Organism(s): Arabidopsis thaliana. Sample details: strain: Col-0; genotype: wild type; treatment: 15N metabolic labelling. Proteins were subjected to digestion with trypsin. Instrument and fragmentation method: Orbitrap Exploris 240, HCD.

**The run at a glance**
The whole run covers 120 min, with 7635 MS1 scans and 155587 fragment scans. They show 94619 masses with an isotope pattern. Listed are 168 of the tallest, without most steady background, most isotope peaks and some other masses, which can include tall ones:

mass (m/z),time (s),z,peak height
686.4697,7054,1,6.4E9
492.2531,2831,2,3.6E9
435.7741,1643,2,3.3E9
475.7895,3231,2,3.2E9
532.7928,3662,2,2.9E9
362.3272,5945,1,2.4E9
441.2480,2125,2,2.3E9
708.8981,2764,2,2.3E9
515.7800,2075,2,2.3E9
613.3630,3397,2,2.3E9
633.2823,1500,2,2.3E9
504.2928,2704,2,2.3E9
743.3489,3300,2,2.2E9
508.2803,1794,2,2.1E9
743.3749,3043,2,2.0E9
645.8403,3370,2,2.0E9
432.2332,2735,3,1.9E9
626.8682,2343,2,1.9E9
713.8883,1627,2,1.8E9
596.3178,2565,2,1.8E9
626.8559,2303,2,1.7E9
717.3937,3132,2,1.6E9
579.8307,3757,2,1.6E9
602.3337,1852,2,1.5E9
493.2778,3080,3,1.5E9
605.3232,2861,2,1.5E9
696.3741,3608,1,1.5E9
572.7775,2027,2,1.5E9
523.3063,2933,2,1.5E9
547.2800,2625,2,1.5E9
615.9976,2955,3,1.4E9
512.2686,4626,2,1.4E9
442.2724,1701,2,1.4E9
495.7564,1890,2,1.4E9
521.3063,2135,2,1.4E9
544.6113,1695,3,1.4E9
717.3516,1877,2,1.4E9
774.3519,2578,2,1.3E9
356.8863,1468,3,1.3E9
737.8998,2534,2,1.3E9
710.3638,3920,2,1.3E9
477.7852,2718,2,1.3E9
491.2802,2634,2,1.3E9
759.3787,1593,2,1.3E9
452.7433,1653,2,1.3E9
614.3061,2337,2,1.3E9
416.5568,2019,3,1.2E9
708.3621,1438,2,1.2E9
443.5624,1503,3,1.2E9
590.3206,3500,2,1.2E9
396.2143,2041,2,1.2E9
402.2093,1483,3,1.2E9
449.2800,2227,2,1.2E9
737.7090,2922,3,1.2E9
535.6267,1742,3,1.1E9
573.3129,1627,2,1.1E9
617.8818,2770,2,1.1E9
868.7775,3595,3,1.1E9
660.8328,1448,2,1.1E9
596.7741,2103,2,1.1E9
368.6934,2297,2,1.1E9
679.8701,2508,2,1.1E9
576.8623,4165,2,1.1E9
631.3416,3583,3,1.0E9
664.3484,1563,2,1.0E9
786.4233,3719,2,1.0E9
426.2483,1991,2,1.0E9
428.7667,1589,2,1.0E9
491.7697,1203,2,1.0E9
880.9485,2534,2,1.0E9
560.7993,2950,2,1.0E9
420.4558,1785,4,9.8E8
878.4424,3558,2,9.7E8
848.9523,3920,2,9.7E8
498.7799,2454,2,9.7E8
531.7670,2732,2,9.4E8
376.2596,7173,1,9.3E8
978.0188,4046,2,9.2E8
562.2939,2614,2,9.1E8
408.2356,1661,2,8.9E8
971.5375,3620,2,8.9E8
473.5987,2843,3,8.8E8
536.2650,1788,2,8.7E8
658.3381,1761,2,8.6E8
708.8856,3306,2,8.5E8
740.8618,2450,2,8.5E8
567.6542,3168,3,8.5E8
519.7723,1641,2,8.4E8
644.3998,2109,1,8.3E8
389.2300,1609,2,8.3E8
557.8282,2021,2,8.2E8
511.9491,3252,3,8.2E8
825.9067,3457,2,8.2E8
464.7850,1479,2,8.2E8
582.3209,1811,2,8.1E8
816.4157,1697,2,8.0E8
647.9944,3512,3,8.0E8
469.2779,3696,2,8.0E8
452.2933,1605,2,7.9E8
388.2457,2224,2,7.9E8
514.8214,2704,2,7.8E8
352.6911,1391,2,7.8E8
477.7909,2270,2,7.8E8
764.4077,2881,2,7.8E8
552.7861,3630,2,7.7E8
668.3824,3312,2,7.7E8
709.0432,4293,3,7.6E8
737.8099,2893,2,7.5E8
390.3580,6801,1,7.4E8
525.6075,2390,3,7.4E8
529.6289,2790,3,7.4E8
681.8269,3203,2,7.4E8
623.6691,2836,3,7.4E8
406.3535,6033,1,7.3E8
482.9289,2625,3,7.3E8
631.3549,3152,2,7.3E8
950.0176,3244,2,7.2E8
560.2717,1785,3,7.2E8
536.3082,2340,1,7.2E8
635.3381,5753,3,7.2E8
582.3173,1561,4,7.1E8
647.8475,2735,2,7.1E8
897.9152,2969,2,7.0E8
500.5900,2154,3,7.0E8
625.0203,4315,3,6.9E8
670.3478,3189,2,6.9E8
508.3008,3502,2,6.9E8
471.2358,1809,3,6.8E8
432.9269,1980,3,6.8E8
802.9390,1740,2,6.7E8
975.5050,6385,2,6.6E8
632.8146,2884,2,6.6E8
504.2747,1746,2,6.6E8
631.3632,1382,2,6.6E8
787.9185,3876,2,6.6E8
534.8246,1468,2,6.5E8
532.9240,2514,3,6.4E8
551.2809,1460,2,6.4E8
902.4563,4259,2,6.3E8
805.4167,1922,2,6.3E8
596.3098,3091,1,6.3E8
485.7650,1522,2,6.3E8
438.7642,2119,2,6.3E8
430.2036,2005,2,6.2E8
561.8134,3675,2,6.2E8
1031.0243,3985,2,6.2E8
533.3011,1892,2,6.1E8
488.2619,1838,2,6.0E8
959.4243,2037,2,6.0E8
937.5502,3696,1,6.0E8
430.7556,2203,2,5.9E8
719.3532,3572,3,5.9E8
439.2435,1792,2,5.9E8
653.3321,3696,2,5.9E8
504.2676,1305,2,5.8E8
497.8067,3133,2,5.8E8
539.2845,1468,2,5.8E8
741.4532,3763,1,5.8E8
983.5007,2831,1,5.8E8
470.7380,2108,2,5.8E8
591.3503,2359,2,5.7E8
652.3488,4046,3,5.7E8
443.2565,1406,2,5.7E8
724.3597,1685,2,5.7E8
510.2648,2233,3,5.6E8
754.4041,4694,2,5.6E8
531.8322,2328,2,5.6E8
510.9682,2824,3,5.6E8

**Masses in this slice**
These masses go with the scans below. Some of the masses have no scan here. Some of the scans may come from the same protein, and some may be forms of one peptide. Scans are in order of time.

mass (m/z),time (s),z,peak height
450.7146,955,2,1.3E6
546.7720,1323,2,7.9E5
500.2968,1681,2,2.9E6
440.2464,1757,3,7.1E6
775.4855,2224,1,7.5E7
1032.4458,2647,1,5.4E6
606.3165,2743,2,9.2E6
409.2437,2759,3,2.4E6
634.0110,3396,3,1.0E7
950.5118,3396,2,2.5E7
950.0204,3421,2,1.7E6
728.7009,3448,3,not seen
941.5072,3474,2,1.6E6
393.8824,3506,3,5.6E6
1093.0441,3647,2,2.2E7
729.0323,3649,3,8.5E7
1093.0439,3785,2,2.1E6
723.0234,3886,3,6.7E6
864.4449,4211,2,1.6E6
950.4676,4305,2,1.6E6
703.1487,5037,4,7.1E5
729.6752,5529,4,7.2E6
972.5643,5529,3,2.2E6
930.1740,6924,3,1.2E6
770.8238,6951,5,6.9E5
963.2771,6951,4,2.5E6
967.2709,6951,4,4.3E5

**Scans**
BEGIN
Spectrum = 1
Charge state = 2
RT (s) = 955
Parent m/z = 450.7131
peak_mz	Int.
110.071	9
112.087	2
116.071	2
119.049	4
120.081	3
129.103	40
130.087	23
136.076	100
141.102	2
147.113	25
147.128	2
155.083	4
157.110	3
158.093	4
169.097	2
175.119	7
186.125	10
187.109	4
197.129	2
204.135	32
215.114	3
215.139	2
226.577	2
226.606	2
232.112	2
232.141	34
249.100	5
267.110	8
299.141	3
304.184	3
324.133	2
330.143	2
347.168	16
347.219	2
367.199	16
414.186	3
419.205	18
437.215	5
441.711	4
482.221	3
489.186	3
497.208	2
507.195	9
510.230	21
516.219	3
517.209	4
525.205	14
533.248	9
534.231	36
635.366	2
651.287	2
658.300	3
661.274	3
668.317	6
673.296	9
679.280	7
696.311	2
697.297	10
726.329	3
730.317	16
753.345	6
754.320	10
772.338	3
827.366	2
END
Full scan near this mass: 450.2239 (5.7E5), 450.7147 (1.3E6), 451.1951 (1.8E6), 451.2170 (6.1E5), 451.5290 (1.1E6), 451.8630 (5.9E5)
Matched peaks: 147.113 y1 +K; 204.135 y2 +G; 367.199 y3 +Y; 482.221 y4 +N[+0.9840]; 419.205 b3 +RFD; 534.231 b4 +N[+0.9840]; 697.297 b5 +Y; 754.320 b6 +G; 129.103 y1-H2O; 130.087 y1-NH3; 186.125 y2-H2O; 187.109 y2-NH3; 516.219 b4-H2O; 517.209 b4-NH3; 679.280 b5-H2O; 441.711 precursor-H2O(2+); 112.087 imm. R-NH3; 120.081 imm. F; 136.076 imm. Y
Sequence: RFDN[+0.9840]YGK
ID confidence: fairly confident, 95%

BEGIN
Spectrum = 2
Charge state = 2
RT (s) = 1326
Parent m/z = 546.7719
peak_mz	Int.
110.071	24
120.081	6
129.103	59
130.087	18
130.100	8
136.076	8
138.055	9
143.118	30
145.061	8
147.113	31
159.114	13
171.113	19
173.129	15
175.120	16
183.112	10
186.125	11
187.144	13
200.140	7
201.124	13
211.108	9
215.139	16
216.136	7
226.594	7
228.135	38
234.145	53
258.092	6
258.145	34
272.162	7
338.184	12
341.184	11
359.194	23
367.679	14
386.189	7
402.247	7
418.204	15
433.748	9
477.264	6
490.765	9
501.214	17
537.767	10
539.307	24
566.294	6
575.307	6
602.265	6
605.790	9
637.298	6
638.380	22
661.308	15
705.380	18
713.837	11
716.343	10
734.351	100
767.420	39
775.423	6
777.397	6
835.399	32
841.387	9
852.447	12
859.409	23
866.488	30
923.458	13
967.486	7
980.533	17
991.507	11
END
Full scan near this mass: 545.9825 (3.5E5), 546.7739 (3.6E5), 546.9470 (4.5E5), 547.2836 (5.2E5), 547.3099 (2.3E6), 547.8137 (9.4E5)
Matched peaks: 147.113 y1 +K; 234.145 y2 +S; 477.264 y4 +KD; 637.298 y5 +C[+57.0215]; 734.351 y6 +P; 367.679 y6(2+); 835.399 y7 +T; 418.204 y7(2+); 145.061 b2 +SG; 258.145 b3 +L; 359.194 b4 +T; 129.103 y1-H2O; 130.087 y1-NH3; 216.136 y2-H2O; 716.343 y6-H2O; 341.184 b4-H2O; 841.387 b8-H2O; 537.767 precursor-H2O(2+); 272.162 int GLT; 386.189 int PC[+57.0215]K; 501.214 int PC[+57.0215]KD
Sequence: SGLTPC[+57.0215]KDSK
ID confidence: confident, 99%

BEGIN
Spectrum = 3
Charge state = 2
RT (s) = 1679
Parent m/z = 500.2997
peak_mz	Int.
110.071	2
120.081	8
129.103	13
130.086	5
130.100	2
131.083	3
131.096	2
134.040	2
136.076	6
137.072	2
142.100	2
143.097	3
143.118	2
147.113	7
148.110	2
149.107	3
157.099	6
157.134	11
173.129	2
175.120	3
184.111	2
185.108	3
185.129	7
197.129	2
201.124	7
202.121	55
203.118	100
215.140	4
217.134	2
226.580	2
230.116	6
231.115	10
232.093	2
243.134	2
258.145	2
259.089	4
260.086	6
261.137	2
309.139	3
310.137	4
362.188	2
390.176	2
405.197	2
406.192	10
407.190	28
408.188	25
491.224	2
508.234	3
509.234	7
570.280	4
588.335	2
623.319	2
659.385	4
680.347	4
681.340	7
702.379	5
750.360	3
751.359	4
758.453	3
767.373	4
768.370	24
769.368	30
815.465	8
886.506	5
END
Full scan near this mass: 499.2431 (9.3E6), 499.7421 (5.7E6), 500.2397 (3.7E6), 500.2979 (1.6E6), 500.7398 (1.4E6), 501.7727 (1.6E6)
Matched peaks: 147.113 y1 +K; 588.335 y5; 702.379 y6 +N; 815.465 y7 +L; 886.506 y8 +A; 185.129 b2 +LA; 129.103 y1-H2O; 130.086 y1-NH3; 258.145 y2-H2O; 157.134 a2
Sequence: LALNAQIEK
ID confidence: fairly confident, 90%

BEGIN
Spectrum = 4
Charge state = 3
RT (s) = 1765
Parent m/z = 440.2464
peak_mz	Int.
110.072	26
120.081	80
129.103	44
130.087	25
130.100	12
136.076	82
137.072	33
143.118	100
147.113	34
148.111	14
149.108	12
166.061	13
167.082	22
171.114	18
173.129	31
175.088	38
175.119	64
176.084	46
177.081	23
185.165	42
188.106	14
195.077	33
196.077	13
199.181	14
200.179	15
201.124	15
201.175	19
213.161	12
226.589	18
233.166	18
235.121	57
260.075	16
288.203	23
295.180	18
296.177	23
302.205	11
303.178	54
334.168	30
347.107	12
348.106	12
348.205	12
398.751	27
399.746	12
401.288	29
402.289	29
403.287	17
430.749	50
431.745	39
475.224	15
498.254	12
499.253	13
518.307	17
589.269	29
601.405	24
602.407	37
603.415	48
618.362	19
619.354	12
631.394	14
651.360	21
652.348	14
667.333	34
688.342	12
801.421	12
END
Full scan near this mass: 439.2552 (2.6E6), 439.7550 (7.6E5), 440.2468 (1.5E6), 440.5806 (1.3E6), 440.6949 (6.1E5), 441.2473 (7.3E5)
Matched peaks: 175.119 y1 +R; 303.178 y2 +Q; 475.224 y4 +GD; 589.269 y5 +N; 688.342 y6 +V; 801.421 y7 +I; 171.114 b2 +GL; 518.307 b5 +PHL; 631.394 b6 +I; 143.118 a2; 348.205 int LPH; 110.072 imm. H
Sequence: GLPHLIVNGDQR
ID confidence: confident, 99%

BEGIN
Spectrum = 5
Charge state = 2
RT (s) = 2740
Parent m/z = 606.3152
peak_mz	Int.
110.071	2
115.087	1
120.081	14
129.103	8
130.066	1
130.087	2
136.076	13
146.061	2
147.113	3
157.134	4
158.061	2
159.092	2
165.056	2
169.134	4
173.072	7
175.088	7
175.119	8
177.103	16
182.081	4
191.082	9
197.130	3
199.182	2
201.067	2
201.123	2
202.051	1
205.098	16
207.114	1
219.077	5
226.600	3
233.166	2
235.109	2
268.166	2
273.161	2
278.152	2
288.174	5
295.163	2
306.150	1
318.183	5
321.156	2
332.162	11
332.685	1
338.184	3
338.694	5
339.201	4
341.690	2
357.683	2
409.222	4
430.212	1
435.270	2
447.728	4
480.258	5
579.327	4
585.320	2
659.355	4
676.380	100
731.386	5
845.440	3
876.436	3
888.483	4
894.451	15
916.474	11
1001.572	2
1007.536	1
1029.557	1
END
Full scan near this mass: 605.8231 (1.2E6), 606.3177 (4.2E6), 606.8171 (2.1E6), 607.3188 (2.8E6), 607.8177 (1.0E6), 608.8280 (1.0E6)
Matched peaks: 175.119 y1 +R; 338.184 y2 +Y; 409.222 y3 +A; 480.258 y4 +A; 579.327 y5 +V; 676.380 y6 +P; 338.694 y6(2+); 894.451 y7 +W[+31.9898]; 447.728 y7(2+); 1007.536 y8 +I; 205.098 b2 +GF; 318.183 b3 +I; 321.156 y2-NH3; 659.355 y6-NH3; 177.103 a2; 169.134 int PV-CO; 197.130 int PV; 207.114 int AY-CO; 235.109 int AY; 268.166 int PVA; 332.162 int IW[+31.9898]; 120.081 imm. F; 136.076 imm. Y; 159.092 imm. W
Sequence: GFIW[+31.9898]PVAAYR
ID confidence: fairly confident, 90%

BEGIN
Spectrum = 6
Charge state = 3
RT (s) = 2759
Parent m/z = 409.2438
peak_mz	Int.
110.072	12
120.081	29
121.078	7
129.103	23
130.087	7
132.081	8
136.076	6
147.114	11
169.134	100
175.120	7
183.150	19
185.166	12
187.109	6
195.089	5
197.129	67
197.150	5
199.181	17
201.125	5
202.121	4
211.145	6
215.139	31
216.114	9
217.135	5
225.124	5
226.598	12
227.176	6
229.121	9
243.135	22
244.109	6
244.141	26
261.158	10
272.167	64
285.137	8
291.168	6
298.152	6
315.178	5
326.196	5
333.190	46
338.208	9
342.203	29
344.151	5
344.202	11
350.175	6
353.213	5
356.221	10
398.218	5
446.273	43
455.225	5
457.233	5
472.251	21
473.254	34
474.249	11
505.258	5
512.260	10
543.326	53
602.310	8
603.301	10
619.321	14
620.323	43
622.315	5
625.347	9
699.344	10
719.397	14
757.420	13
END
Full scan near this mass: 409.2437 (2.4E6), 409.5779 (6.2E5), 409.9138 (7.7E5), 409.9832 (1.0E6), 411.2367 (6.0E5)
Matched peaks: 175.120 y1 +R; 333.190 y3 +AS; 446.273 y4 +L; 543.326 y5 +P; 272.167 y5(2+); 757.420 y7 +DV; 243.135 b2 +EI; 356.221 b3 +I; 244.141 y2-H2O; 315.178 y3-H2O; 225.124 b2-H2O; 338.208 b3-H2O; 215.139 a2; 342.203 int IID
Sequence: EIIIDVPLASR
ID confidence: confident, 99%

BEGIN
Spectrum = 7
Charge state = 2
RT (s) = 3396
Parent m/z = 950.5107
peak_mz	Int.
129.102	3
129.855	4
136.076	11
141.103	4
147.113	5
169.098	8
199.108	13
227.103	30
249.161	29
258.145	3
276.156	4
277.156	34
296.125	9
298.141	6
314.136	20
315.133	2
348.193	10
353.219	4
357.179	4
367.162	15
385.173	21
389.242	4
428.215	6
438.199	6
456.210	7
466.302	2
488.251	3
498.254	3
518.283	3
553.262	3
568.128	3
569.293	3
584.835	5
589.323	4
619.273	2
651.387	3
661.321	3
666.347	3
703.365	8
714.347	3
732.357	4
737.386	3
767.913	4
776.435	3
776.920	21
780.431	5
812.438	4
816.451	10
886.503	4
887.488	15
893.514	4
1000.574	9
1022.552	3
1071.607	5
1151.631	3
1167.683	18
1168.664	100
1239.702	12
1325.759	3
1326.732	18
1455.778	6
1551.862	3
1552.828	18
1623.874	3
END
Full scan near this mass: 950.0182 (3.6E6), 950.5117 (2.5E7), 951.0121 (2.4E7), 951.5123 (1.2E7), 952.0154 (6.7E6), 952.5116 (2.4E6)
Matched peaks: 147.113 y1 +K; 276.156 y2 +E; 389.242 y3 +I; 518.283 y4 +Q[+0.9840]; 589.323 y5 +A; 703.365 y6 +N; 816.451 y7 +L; 887.488 y8 +A; 1000.574 y9 +L; 1071.607 y10 +A; 1168.664 y11 +P; 584.835 y11(2+); 1239.702 y12 +A; 1326.732 y13 +S; 1455.778 y14 +E; 1552.828 y15 +P; 776.920 y15(2+); 1623.874 y16 +A; 812.438 y16(2+); 277.156 b2 +LY; 348.193 b3 +A; 661.321 b6 +PES; 732.357 b7 +A; 129.102 y1-H2O; 258.145 y2-H2O; 1151.631 y11-NH3; 767.913 y15-H2O(2+); 714.347 b7-H2O; 249.161 a2; 141.103 int AP-CO; 169.098 int AP; 199.108 int PE-CO; 227.103 int PE; 296.125 int PES-H2O; 298.141 int APE; 314.136 int PES; 315.133 int NAQ[+0.9840]; 353.219 int APAL; 385.173 int APES; 428.215 int LNAQ[+0.9840]; 466.302 int PALAL; 553.262 int PESAPA; 136.076 imm. Y
Sequence: LYAPESAPALALNAQ[+0.9840]IEK
ID confidence: confident, 98%

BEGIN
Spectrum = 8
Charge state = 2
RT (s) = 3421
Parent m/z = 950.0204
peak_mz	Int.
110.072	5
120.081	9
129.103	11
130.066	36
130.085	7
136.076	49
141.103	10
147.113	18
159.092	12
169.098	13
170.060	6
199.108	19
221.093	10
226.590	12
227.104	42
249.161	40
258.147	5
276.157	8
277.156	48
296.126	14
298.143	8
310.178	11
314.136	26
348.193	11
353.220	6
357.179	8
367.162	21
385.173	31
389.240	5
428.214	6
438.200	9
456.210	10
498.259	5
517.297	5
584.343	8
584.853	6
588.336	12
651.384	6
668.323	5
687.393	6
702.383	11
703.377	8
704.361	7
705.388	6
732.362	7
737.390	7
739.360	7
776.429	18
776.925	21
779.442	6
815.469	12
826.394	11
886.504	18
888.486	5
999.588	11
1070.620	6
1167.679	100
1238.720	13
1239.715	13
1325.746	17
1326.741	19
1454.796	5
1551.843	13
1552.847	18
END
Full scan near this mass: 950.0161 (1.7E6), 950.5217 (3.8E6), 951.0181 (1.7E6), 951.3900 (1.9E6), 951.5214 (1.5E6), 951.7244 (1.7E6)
Compared with scan 7, the neutral mass is about 0.98 Da lighter. Recurring here: scan 7's b2, b3, b7, y1, y2 and y3. Moved by the same mass: scan 7's y4 to 517.297, y5 to 588.336, y6 to 702.383, y7 to 815.469, y8 to 886.504.
Matched peaks: 147.113 y1 +K; 276.157 y2 +E; 389.240 y3 +I; 517.297 y4 +Q; 588.336 y5 +A; 702.383 y6 +N; 815.469 y7 +L; 886.504 y8 +A; 999.588 y9 +L; 1070.620 y10 +A; 1167.679 y11 +P; 584.343 y11(2+); 1238.720 y12 +A; 1325.746 y13 +S; 1454.796 y14 +E; 1551.843 y15 +P; 776.429 y15(2+); 277.156 b2 +LY; 348.193 b3 +A; 732.362 b7; 129.103 y1-H2O; 130.085 y1-NH3; 258.147 y2-H2O; 249.161 a2; 704.361 a7; 141.103 int AP-CO; 169.098 int AP; 199.108 int PE-CO; 227.104 int PE; 296.126 int PES-H2O; 298.143 int APE; 314.136 int PES; 353.220 int APAL; 385.173 int APES; 136.076 imm. Y; 776.925 y15(2+) 13C; 1239.715 y12 13C; 1326.741 y13 13C; 1552.847 y15 13C
Sequence: LYAPESAPALALNAQIEK
ID confidence: confident, 99%

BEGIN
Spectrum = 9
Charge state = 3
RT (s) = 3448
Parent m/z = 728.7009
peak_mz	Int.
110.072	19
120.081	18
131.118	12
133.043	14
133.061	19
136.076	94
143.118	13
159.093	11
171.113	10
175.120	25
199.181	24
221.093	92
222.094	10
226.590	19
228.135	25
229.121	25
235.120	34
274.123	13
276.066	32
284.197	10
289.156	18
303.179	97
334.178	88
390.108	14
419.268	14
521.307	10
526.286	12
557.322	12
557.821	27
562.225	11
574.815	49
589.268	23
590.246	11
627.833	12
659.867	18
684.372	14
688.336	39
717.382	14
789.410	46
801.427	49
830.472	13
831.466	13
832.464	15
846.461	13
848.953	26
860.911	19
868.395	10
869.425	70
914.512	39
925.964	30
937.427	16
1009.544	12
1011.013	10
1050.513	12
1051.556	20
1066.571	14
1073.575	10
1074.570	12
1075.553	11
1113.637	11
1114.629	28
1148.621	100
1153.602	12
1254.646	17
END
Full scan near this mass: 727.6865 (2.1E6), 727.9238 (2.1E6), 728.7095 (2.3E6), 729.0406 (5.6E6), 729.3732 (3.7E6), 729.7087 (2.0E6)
Against scan 4, this peptide measures about 865.36 Da heavier. The peaks in common include that scan's y1, y2, y5, y6 and y7.
Matched peaks: 175.120 y1 +R; 303.179 y2 +Q; 589.268 y5 +NGD; 688.336 y6 +V; 801.427 y7 +I; 914.512 y8 +L; 526.286 y9(2+) +H; 1148.621 y10 +P; 574.815 y10(2+); 659.867 y12(2+) +GL; 717.382 y13(2+) +D; 789.410 y15(2+) +GS; 869.425 y16(2+) +C[+57.0215]; 925.964 y17(2+) +L; 1011.013 y19(2+) +GL; 221.093 b2 +YG; 334.178 b3 +L; 860.911 y16-NH3(2+); 143.118 int GL-CO; 171.113 int GL; 235.120 int PH; 274.123 int LC[+57.0215]; 284.197 int GLL; 110.072 imm. H; 133.043 imm. C(cam); 136.076 imm. Y; 222.094 b2 13C
Sequence: YGLLC[+57.0215]GSDGLPHLIVNGDQR
ID confidence: confident, 99%

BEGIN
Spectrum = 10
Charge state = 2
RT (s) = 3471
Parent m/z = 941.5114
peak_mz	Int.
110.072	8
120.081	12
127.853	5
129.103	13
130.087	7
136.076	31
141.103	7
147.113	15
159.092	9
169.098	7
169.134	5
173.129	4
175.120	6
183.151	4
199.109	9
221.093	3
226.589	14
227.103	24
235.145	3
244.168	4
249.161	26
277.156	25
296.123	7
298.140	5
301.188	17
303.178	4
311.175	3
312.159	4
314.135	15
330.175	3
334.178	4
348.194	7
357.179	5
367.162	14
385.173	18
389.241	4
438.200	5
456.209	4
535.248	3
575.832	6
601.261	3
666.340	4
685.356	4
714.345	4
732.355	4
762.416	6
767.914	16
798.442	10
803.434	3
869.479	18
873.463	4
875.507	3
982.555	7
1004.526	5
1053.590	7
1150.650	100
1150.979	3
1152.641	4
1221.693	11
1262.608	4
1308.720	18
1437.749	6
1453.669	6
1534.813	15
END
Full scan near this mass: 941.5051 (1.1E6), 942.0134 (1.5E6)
Compared with scan 8, this peptide measures about 17.02 Da lighter. Recurring here: scan 8's b2, b3, b7, y1 and y3. Shifted by that mass: scan 8's y6 to 685.356, y7 to 798.442, y8 to 869.479, y9 to 982.555, y10 to 1053.590.
Matched peaks: 147.113 y1 +K; 389.241 y3 +IE; 685.356 y6 +N[-17.0265]AQ; 798.442 y7 +L; 869.479 y8 +A; 982.555 y9 +L; 1053.590 y10 +A; 1150.650 y11 +P; 575.832 y11(2+); 1221.693 y12 +A; 1308.720 y13 +S; 1437.749 y14 +E; 1534.813 y15 +P; 767.914 y15(2+); 803.434 y16(2+) +A; 277.156 b2 +LY; 348.194 b3 +A; 732.355 b7; 129.103 y1-H2O; 130.087 y1-NH3; 714.345 b7-H2O; 249.161 a2; 141.103 int AP-CO; 169.098 int AP; 199.109 int PE-CO; 227.103 int PE; 296.123 int PES-H2O; 298.140 int APE; 314.135 int PES; 385.173 int APES; 136.076 imm. Y
Sequence: LYAPESAPALALN[-17.0265]AQIEK
ID confidence: tentative, 60%
Competing matches: LYAPESAPALALNAQ[-17.0265]IEK (doubtful, 10%)

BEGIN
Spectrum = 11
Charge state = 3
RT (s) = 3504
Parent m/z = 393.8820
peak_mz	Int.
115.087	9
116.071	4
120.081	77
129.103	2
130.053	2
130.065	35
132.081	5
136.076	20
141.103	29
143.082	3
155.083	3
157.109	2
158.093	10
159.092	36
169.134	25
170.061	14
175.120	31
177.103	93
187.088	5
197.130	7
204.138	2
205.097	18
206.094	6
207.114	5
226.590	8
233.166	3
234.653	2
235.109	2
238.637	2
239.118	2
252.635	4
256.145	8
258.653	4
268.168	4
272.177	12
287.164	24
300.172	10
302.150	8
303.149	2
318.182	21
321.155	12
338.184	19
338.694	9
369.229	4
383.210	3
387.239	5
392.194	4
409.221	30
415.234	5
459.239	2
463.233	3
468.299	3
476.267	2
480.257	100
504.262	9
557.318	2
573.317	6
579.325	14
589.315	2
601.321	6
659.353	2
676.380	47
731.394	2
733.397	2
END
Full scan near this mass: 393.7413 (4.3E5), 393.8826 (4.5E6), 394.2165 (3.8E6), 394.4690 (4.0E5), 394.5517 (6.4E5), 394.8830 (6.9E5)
Against scan 5, the neutral mass is about 31.99 Da lighter. Recurring here: scan 5's b3, y1, y2, y3, y4, y5, y6 and y6(2+).
Matched peaks: 175.120 y1 +R; 338.184 y2 +Y; 409.221 y3 +A; 480.257 y4 +A; 579.325 y5 +V; 676.380 y6 +P; 338.694 y6(2+); 205.097 b2 +GF; 318.182 b3 +I; 504.262 b4 +W; 601.321 b5 +P; 157.109 y1-H2O; 158.093 y1-NH3; 321.155 y2-NH3; 392.194 y3-NH3; 463.233 y4-NH3; 659.353 y6-NH3; 187.088 b2-H2O; 300.172 b3-H2O; 177.103 a2; 476.267 a4; 573.317 a5; 115.087 int AA-CO; 143.082 int AA; 169.134 int PV-CO; 197.130 int PV; 207.114 int AY-CO; 235.109 int AY; 268.168 int PVA; 383.210 int WPV; 120.081 imm. F; 136.076 imm. Y; 159.092 imm. W
Sequence: GFIWPVAAYR
ID confidence: confident, 99%

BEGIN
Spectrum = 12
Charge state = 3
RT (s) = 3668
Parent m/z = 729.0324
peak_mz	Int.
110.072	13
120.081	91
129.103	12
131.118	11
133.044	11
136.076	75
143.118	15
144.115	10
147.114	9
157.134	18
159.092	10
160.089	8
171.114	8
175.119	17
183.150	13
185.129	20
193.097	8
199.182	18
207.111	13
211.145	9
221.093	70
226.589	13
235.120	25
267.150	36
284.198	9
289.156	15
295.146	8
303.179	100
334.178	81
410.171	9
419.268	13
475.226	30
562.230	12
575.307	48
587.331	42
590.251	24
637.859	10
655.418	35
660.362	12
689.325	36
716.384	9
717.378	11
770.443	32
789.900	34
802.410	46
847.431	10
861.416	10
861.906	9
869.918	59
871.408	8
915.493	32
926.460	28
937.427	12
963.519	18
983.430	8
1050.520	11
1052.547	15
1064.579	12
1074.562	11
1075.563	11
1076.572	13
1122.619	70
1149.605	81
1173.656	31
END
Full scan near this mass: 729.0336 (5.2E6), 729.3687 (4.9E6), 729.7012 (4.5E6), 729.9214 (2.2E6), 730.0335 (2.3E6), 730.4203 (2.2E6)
Against scan 9, this peptide measures about 0.99 Da heavier. Recurring here: scan 9's b2, b3, y1 and y2. Moved by the same mass: that scan's y5 to 590.251, y6 to 689.325, y7 to 802.410, y8 to 915.493, y10 to 1149.605.
Matched peaks: 175.119 y1 +R; 303.179 y2 +Q; 475.226 y4 +GD; 590.251 y5 +N[+0.9840]; 689.325 y6 +V; 802.410 y7 +I; 915.493 y8 +L; 1052.547 y9 +H; 1149.605 y10 +P; 575.307 y10(2+); 660.362 y12(2+) +GL; 789.900 y15(2+) +GSD; 869.918 y16(2+) +C[+57.0215]; 926.460 y17(2+) +L; 221.093 b2 +YG; 334.178 b3 +L; 193.097 a2; 143.118 int GL-CO; 171.114 int GL; 183.150 int LP-CO; 211.145 int LP; 235.120 int PH; 284.198 int GLL; 110.072 imm. H; 133.044 imm. C(cam); 136.076 imm. Y
Sequence: YGLLC[+57.0215]GSDGLPHLIVN[+0.9840]GDQR
ID confidence: confident, 99%

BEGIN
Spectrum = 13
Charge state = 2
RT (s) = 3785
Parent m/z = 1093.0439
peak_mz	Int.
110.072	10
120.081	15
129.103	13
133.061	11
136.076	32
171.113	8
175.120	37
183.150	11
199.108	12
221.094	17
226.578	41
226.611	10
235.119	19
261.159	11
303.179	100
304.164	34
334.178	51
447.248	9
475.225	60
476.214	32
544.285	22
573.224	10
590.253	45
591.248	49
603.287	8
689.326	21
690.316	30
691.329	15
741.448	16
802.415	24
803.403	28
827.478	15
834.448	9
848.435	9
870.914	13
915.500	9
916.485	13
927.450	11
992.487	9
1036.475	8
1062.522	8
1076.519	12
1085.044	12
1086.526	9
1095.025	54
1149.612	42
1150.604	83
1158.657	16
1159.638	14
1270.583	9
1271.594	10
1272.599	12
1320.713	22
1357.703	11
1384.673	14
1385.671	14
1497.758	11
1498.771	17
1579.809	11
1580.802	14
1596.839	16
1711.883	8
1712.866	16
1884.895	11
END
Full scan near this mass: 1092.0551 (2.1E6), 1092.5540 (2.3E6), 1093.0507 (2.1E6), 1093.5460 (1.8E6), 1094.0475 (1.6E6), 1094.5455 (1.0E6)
Same neutral mass as scan 12, at another charge, but 2 min later. The peaks in common include that scan's y1, y2, y4, y5, y6, y7, y8 and y10.
Matched peaks: 175.120 y1 +R; 303.179 y2 +Q; 475.225 y4 +GD; 590.253 y5 +N[+0.9840]; 689.326 y6 +V; 802.415 y7 +I; 915.500 y8 +L; 1149.612 y10 +PH; 221.094 b2 +YG; 334.178 b3 +L; 1036.475 b10; 1270.583 b12 +PH; 573.224 y5-NH3; 110.072 imm. H; 136.076 imm. Y; 1271.594 b12 13C; 1272.599 b12 13C2
Sequence: YGLLC[+57.0215]GSDGLPHLIVN[+0.9840]GDQR
ID confidence: fairly confident, 90%

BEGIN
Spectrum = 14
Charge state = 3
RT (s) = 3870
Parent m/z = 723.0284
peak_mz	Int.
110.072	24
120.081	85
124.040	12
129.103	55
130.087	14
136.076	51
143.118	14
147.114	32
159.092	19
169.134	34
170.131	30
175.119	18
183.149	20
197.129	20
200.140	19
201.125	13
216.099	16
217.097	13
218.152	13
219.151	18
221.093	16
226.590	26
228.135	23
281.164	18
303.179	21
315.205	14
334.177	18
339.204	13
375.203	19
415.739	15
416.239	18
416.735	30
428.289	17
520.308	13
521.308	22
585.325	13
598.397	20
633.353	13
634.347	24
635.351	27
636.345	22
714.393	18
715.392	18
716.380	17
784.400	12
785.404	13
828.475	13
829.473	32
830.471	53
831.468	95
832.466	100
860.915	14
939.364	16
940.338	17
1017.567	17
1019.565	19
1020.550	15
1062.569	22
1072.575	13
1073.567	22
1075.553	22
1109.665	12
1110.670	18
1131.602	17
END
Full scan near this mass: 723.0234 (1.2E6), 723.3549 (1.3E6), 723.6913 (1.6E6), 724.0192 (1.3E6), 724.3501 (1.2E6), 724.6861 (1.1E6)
Matched peaks: 175.119 y1 +R; 303.179 y2 +Q; 784.400 y7; 1131.602 y10 +PHL; 860.915 y16(2+); 221.093 b2 +YG; 334.177 b3 +L; 110.072 imm. H; 136.076 imm. Y
Sequence: YGLLC[+57.0215]GSDGLPHLIVN[-17.0265]GDQR
ID confidence: doubtful, 35%

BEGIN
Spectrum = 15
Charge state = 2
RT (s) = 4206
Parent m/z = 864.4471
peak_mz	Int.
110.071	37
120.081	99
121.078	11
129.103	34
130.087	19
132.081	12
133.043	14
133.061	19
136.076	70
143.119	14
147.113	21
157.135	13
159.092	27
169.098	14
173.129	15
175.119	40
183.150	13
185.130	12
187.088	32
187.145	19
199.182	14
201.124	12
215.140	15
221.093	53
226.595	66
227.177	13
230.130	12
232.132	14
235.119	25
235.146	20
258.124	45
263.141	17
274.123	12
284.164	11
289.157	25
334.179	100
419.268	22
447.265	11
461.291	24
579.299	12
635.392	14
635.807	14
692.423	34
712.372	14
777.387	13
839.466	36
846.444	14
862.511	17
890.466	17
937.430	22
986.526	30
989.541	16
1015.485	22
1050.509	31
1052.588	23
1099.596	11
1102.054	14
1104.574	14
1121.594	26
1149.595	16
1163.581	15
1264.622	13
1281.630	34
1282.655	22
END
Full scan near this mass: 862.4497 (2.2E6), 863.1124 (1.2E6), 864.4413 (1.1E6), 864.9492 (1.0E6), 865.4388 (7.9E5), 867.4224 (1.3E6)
Relative to scan 9, this peptide measures about 456.20 Da lighter. Recurring here: scan 9's b2 and b3. Shifted by that mass: scan 9's y5 to 133.061 (y1 here), y6 to 232.132 (y2 here), y10 to 692.423 (y6 here).
Matched peaks: 133.061 y1 +N; 232.132 y2 +V; 692.423 y6; 862.511 y8 +GL; 1121.594 y11 +GSD; 1281.630 y12 +C[+57.0215]; 221.093 b2 +YG; 334.179 b3 +L; 447.265 b4 +L; 635.807 b12(2+); 1104.574 y11-NH3; 1264.622 y12-NH3; 419.268 a4; 461.291 int LPHL; 110.071 imm. H; 133.043 imm. C(cam); 136.076 imm. Y
Sequence: YGLLC[+57.0215]GSDGLPHLIVN
ID confidence: confident, 99%

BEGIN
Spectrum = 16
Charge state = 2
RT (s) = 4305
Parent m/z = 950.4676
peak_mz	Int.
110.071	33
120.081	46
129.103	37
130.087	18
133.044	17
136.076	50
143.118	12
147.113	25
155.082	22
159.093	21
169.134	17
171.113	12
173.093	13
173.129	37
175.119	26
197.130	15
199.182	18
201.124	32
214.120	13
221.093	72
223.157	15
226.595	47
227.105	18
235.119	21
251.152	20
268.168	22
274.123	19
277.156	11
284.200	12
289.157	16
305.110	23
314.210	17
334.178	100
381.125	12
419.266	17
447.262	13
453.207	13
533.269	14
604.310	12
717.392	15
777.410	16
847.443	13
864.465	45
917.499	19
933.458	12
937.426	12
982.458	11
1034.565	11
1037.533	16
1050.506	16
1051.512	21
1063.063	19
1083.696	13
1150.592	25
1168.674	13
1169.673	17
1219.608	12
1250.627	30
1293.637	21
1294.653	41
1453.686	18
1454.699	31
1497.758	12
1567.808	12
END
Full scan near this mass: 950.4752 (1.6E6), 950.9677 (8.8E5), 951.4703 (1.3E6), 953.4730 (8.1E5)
Against scan 15, this peptide measures about 172.04 Da heavier. The peaks in common include scan 15's b2, b3 and b4. Moved by the same mass: scan 15's y1 to 305.110 (y3 here), y6 to 864.465 (y8 here), y8 to 1034.565 (y10 here), y11 to 1293.637 (y13 here), y12 to 1453.686 (y14 here).
Matched peaks: 305.110 y3 +NGD; 864.465 y8; 1034.565 y10 +GL; 1293.637 y13 +GSD; 1453.686 y14 +C[+57.0215]; 221.093 b2 +YG; 334.178 b3 +L; 447.262 b4 +L; 1219.608 y12-NH3; 419.266 a4; 268.168 int GLP; 284.200 int GLL; 110.071 imm. H; 133.044 imm. C(cam); 136.076 imm. Y; 1454.699 y14 13C
Sequence: YGLLC[+57.0215]GSDGLPHLIVNGD
ID confidence: fairly confident, 85%

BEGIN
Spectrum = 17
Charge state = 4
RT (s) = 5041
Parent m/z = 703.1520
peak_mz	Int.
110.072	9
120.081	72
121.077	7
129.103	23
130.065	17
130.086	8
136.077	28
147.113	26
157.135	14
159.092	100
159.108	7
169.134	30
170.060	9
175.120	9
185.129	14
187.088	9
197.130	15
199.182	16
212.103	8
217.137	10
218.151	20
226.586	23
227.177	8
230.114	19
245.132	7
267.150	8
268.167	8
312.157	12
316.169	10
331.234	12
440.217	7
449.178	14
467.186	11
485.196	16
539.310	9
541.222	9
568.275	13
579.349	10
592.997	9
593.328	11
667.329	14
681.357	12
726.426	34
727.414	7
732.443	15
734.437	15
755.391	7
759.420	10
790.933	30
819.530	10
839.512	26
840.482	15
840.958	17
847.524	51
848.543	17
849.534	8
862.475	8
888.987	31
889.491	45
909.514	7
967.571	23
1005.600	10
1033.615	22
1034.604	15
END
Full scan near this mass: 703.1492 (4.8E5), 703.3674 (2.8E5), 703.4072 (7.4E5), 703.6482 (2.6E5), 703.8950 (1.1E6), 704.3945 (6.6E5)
Matched peaks: 147.113 y1 +K; 218.151 y2 +A; 331.234 y3 +I; 790.933 y14(2+); 888.987 y16(2+) +PV; 592.997 y16(3+); 227.177 b2 +II; 734.437 b6; 847.524 b7 +I; 1033.615 b8 +W; 129.103 y1-H2O; 130.086 y1-NH3; 759.420 b13-NH3(2+); 199.182 a2; 819.530 a7; 157.135 int IA-CO; 169.134 int PV-CO; 185.129 int IA; 197.130 int PV; 268.167 int PVA; 120.081 imm. F; 136.077 imm. Y; 159.092 imm. W; 593.328 y16(3+) 13C; 889.491 y16(2+) 13C
Sequence: IIFRGFIWPVAAYREFLNGDLIAK
ID confidence: fairly confident, 90%

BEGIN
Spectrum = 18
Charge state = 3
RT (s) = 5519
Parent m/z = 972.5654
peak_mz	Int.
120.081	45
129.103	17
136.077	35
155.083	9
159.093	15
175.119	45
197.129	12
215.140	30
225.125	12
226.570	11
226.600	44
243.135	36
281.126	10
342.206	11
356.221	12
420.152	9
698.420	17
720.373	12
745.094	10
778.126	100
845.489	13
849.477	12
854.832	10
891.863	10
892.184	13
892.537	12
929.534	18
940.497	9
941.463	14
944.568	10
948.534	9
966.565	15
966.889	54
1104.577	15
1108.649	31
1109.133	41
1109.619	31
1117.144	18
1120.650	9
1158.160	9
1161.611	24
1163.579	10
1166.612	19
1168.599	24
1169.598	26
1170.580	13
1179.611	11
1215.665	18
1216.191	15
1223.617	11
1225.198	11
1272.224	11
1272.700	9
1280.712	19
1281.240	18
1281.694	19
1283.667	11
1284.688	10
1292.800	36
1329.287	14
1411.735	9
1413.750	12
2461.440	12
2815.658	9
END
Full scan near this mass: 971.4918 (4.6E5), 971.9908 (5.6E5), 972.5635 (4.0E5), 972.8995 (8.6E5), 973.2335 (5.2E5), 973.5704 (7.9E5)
Against scan 6, the neutral mass is about 1689.96 Da heavier. Shared peaks include scan 6's b2, b3 and y1. Moved by the same mass, divided by the ion's charge: scan 6's y5(2+) to 1117.144 (y19(2+) here).
Matched peaks: 175.119 y1 +R; 1179.611 y10; 1117.144 y19(2+); 1280.712 y22(2+) +IDV; 243.135 b2 +EI; 356.221 b3 +I; 1120.650 b19(2+); 1108.649 y19-NH3(2+); 1158.160 y20-NH3(2+); 1215.665 y21-NH3(2+); 1272.224 y22-NH3(2+); 225.125 b2-H2O; 1281.240 b23-NH3(2+); 215.140 a2; 966.565 precursor-H2O(3+); 966.889 precursor-NH3(3+); 342.206 int IID; 120.081 imm. F; 136.077 imm. Y; 159.093 imm. W
Sequence: EIIIDVPLASRIIFRGFIWPVAAYR
ID confidence: fairly confident, 90%

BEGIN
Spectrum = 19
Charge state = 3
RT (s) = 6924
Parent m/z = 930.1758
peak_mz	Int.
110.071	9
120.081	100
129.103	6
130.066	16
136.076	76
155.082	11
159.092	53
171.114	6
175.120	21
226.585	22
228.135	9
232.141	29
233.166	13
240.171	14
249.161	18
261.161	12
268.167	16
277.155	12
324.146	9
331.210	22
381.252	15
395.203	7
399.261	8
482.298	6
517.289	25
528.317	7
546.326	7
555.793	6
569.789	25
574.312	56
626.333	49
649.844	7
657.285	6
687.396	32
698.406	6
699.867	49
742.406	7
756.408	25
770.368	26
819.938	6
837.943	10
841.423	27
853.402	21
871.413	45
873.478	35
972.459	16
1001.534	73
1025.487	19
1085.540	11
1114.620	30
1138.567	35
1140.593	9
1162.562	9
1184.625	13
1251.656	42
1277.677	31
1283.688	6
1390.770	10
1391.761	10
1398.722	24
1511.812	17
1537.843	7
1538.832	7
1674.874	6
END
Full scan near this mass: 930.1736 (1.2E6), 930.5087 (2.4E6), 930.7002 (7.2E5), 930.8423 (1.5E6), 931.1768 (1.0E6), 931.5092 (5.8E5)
Matched peaks: 175.120 y1 +R; 232.141 y2 +G; 331.210 y3 +V; 517.289 y4 +W; 574.312 y5 +G; 687.396 y6 +I; 873.478 y7 +W; 1001.534 y9 +AG; 1114.620 y10 +I; 1277.677 y11 +Y; 1390.770 y12 +L; 1537.843 y13 +F; 324.146 b2 +HW; 657.285 b5 +GEF; 770.368 b6 +I; 871.413 b7 +T; 1025.487 b9 +PG; 1138.567 b10 +I; 569.789 b10(2+); 1251.656 b11 +L; 626.333 b11(2+); 1398.722 b12 +F; 699.867 b12(2+); 1511.812 b13 +L; 756.408 b13(2+); 1674.874 b14 +Y; 837.943 b14(2+); 853.402 b7-H2O; 155.082 int PG; 171.114 int GI; 233.166 int FI-CO; 249.161 int LY-CO; 261.161 int FI; 268.167 int PGI; 277.155 int LY; 381.252 int PGIL; 528.317 int PGILF; 110.071 imm. H; 120.081 imm. F; 136.076 imm. Y; 159.092 imm. W
Sequence: HWGEFITPGILFLYIAGWIGWVGR
ID confidence: confident, 99%

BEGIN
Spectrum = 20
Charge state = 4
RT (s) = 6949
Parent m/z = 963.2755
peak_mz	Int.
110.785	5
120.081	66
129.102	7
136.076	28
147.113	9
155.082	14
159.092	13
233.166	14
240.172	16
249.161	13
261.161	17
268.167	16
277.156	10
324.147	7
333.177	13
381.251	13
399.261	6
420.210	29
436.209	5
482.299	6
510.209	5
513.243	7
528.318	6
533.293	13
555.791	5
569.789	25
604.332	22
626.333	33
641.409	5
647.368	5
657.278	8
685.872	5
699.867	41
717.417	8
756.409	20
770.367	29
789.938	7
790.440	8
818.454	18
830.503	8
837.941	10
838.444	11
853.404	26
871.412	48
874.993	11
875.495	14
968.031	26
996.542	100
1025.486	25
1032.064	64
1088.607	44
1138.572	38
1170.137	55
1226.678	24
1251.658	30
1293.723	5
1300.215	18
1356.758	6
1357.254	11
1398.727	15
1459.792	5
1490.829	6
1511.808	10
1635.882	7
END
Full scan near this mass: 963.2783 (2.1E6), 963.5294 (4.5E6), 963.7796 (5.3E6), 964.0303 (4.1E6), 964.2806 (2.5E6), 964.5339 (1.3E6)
Compared with scan 19, this peptide measures about 1061.57 Da heavier. Recurring here: that scan's b10(2+), b11, b11(2+), b12, b12(2+), b13, b13(2+) and b14(2+). Moved by the same mass: scan 19's y2 to 1293.723 (y12 here), y5 to 1635.882 (y15 here).
Matched peaks: 147.113 y1 +K; 333.177 y3 +GE; 420.210 y4 +S; 533.293 y5 +I; 604.332 y6 +A; 717.417 y7 +I; 830.503 y8 +L; 1293.723 y12; 647.368 y12(2+); 789.938 y14(2+) +WV; 1635.882 y15 +G; 818.454 y15(2+); 874.993 y16(2+) +I; 968.031 y17(2+) +W; 996.542 y18(2+) +G; 1032.064 y19(2+) +A; 1088.607 y20(2+) +I; 1170.137 y21(2+) +Y; 1226.678 y22(2+) +L; 1300.215 y23(2+) +F; 1356.758 y24(2+) +L; 324.147 b2 +HW; 510.209 b4 +GE; 657.278 b5 +F; 770.367 b6 +I; 871.412 b7 +T; 436.209 b7(2+); 1025.486 b9 +PG; 513.243 b9(2+); 1138.572 b10 +I; 569.789 b10(2+); 1251.658 b11 +L; 626.333 b11(2+); 1398.727 b12 +F; 699.867 b12(2+); 1511.808 b13 +L; 756.409 b13(2+); 837.941 b14(2+) +Y; 129.102 y1-H2O; 853.404 b7-H2O; 155.082 int PG; 233.166 int FI-CO; 249.161 int LY-CO; 261.161 int FI; 268.167 int PGI; 277.156 int LY; 381.251 int PGIL; 528.318 int PGILF; 641.409 int PGILFL; 120.081 imm. F; 136.076 imm. Y; 159.092 imm. W; 790.440 y14(2+) 13C; 838.444 b14(2+) 13C; 875.495 y16(2+) 13C; 1357.254 y24(2+) 13C
Sequence: HWGEFITPGILFLYIAGWIGWVGRSYLIAISGEK
ID confidence: confident, 99%

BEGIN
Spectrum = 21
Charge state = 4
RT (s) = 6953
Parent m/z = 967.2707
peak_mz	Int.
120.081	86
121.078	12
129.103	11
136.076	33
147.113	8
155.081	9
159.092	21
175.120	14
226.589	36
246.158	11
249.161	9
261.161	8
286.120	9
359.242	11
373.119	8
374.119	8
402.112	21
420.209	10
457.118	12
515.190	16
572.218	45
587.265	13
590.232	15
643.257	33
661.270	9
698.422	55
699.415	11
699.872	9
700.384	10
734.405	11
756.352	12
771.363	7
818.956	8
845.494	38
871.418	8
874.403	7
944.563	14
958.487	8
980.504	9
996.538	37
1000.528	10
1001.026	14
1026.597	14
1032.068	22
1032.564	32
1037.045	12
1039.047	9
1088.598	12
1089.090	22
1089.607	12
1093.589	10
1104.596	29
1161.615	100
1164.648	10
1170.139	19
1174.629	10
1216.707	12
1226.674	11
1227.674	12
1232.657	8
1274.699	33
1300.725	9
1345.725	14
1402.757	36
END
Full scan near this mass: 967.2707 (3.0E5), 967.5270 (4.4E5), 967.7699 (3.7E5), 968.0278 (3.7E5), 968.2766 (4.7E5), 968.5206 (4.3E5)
Matched peaks: 147.113 y1 +K; 420.209 y4 +SGE; 996.538 y18(2+); 1032.068 y19(2+) +A; 1088.598 y20(2+) +I; 1170.139 y21(2+) +Y; 1226.674 y22(2+) +L; 871.418 b7; 129.103 y1-H2O; 700.384 y7-NH3; 1161.615 y21-NH3(2+); 120.081 imm. F; 136.076 imm. Y; 159.092 imm. W; 1032.564 y19(2+) 13C; 1089.090 y20(2+) 13C
Sequence: HWGEFITP[+15.9949]GILFLYIAGWIGWVGRSYLIAISGEK
ID confidence: doubtful, 35%

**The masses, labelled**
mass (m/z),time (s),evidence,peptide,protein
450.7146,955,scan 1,RFDN[+0.9840]YGK,PSAF
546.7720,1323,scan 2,SGLTPC[+57.0215]KDSK,PSAF
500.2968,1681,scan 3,LALNAQIEK,PSAF
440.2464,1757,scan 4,GLPHLIVNGDQR,PSAF
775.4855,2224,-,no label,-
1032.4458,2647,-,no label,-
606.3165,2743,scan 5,GFIW[+31.9898]PVAAYR,PSAF
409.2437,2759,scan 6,EIIIDVPLASR,PSAF
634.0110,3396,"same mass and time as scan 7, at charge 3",LYAPESAPALALNAQ[+0.9840]IEK,PSAF
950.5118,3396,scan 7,LYAPESAPALALNAQ[+0.9840]IEK,PSAF
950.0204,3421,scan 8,LYAPESAPALALNAQIEK,PSAF
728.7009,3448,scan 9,YGLLC[+57.0215]GSDGLPHLIVNGDQR,PSAF
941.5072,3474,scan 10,LYAPESAPALALN[-17.0265]AQIEK (uncertain),"PSAF, if the peptide is right"
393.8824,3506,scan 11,GFIWPVAAYR,PSAF
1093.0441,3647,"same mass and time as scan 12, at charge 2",YGLLC[+57.0215]GSDGLPHLIVN[+0.9840]GDQR,PSAF
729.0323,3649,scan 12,YGLLC[+57.0215]GSDGLPHLIVN[+0.9840]GDQR,PSAF
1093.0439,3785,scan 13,YGLLC[+57.0215]GSDGLPHLIVN[+0.9840]GDQR,PSAF
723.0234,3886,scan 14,YGLLC[+57.0215]GSDGLPHLIVN[-17.0265]GDQR (only a guess),"PSAF, if the peptide is right"
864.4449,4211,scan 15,YGLLC[+57.0215]GSDGLPHLIVN,PSAF
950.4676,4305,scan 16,YGLLC[+57.0215]GSDGLPHLIVNGD,PSAF
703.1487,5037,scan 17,IIFRGFIWPVAAYREFLNGDLIAK,PSAF
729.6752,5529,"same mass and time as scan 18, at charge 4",EIIIDVPLASRIIFRGFIWPVAAYR,PSAF
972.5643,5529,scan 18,EIIIDVPLASRIIFRGFIWPVAAYR,PSAF
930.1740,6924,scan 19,HWGEFITPGILFLYIAGWIGWVGR,PSAF
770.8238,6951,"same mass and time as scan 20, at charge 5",HWGEFITPGILFLYIAGWIGWVGRSYLIAISGEK,PSAF
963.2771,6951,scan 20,HWGEFITPGILFLYIAGWIGWVGRSYLIAISGEK,PSAF
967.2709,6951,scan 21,HWGEFITP[+15.9949]GILFLYIAGWIGWVGRSYLIAISGEK (only a guess),"PSAF, if the peptide is right"

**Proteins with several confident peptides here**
- Scans 1, 2, 3, 4, 5, 6, 7, 8, 9, 11, 12, 13, 15, 16, 17, 18, 19 and 20: 14 peptides of Photosystem I reaction center subunit III, chloroplastic (PSAF, Q9SHE8). These scans cover residues 70-79, 98-115, 119-179 and 185-219 of its 221 residues. Scans 10, 14 and 21 may belong here too.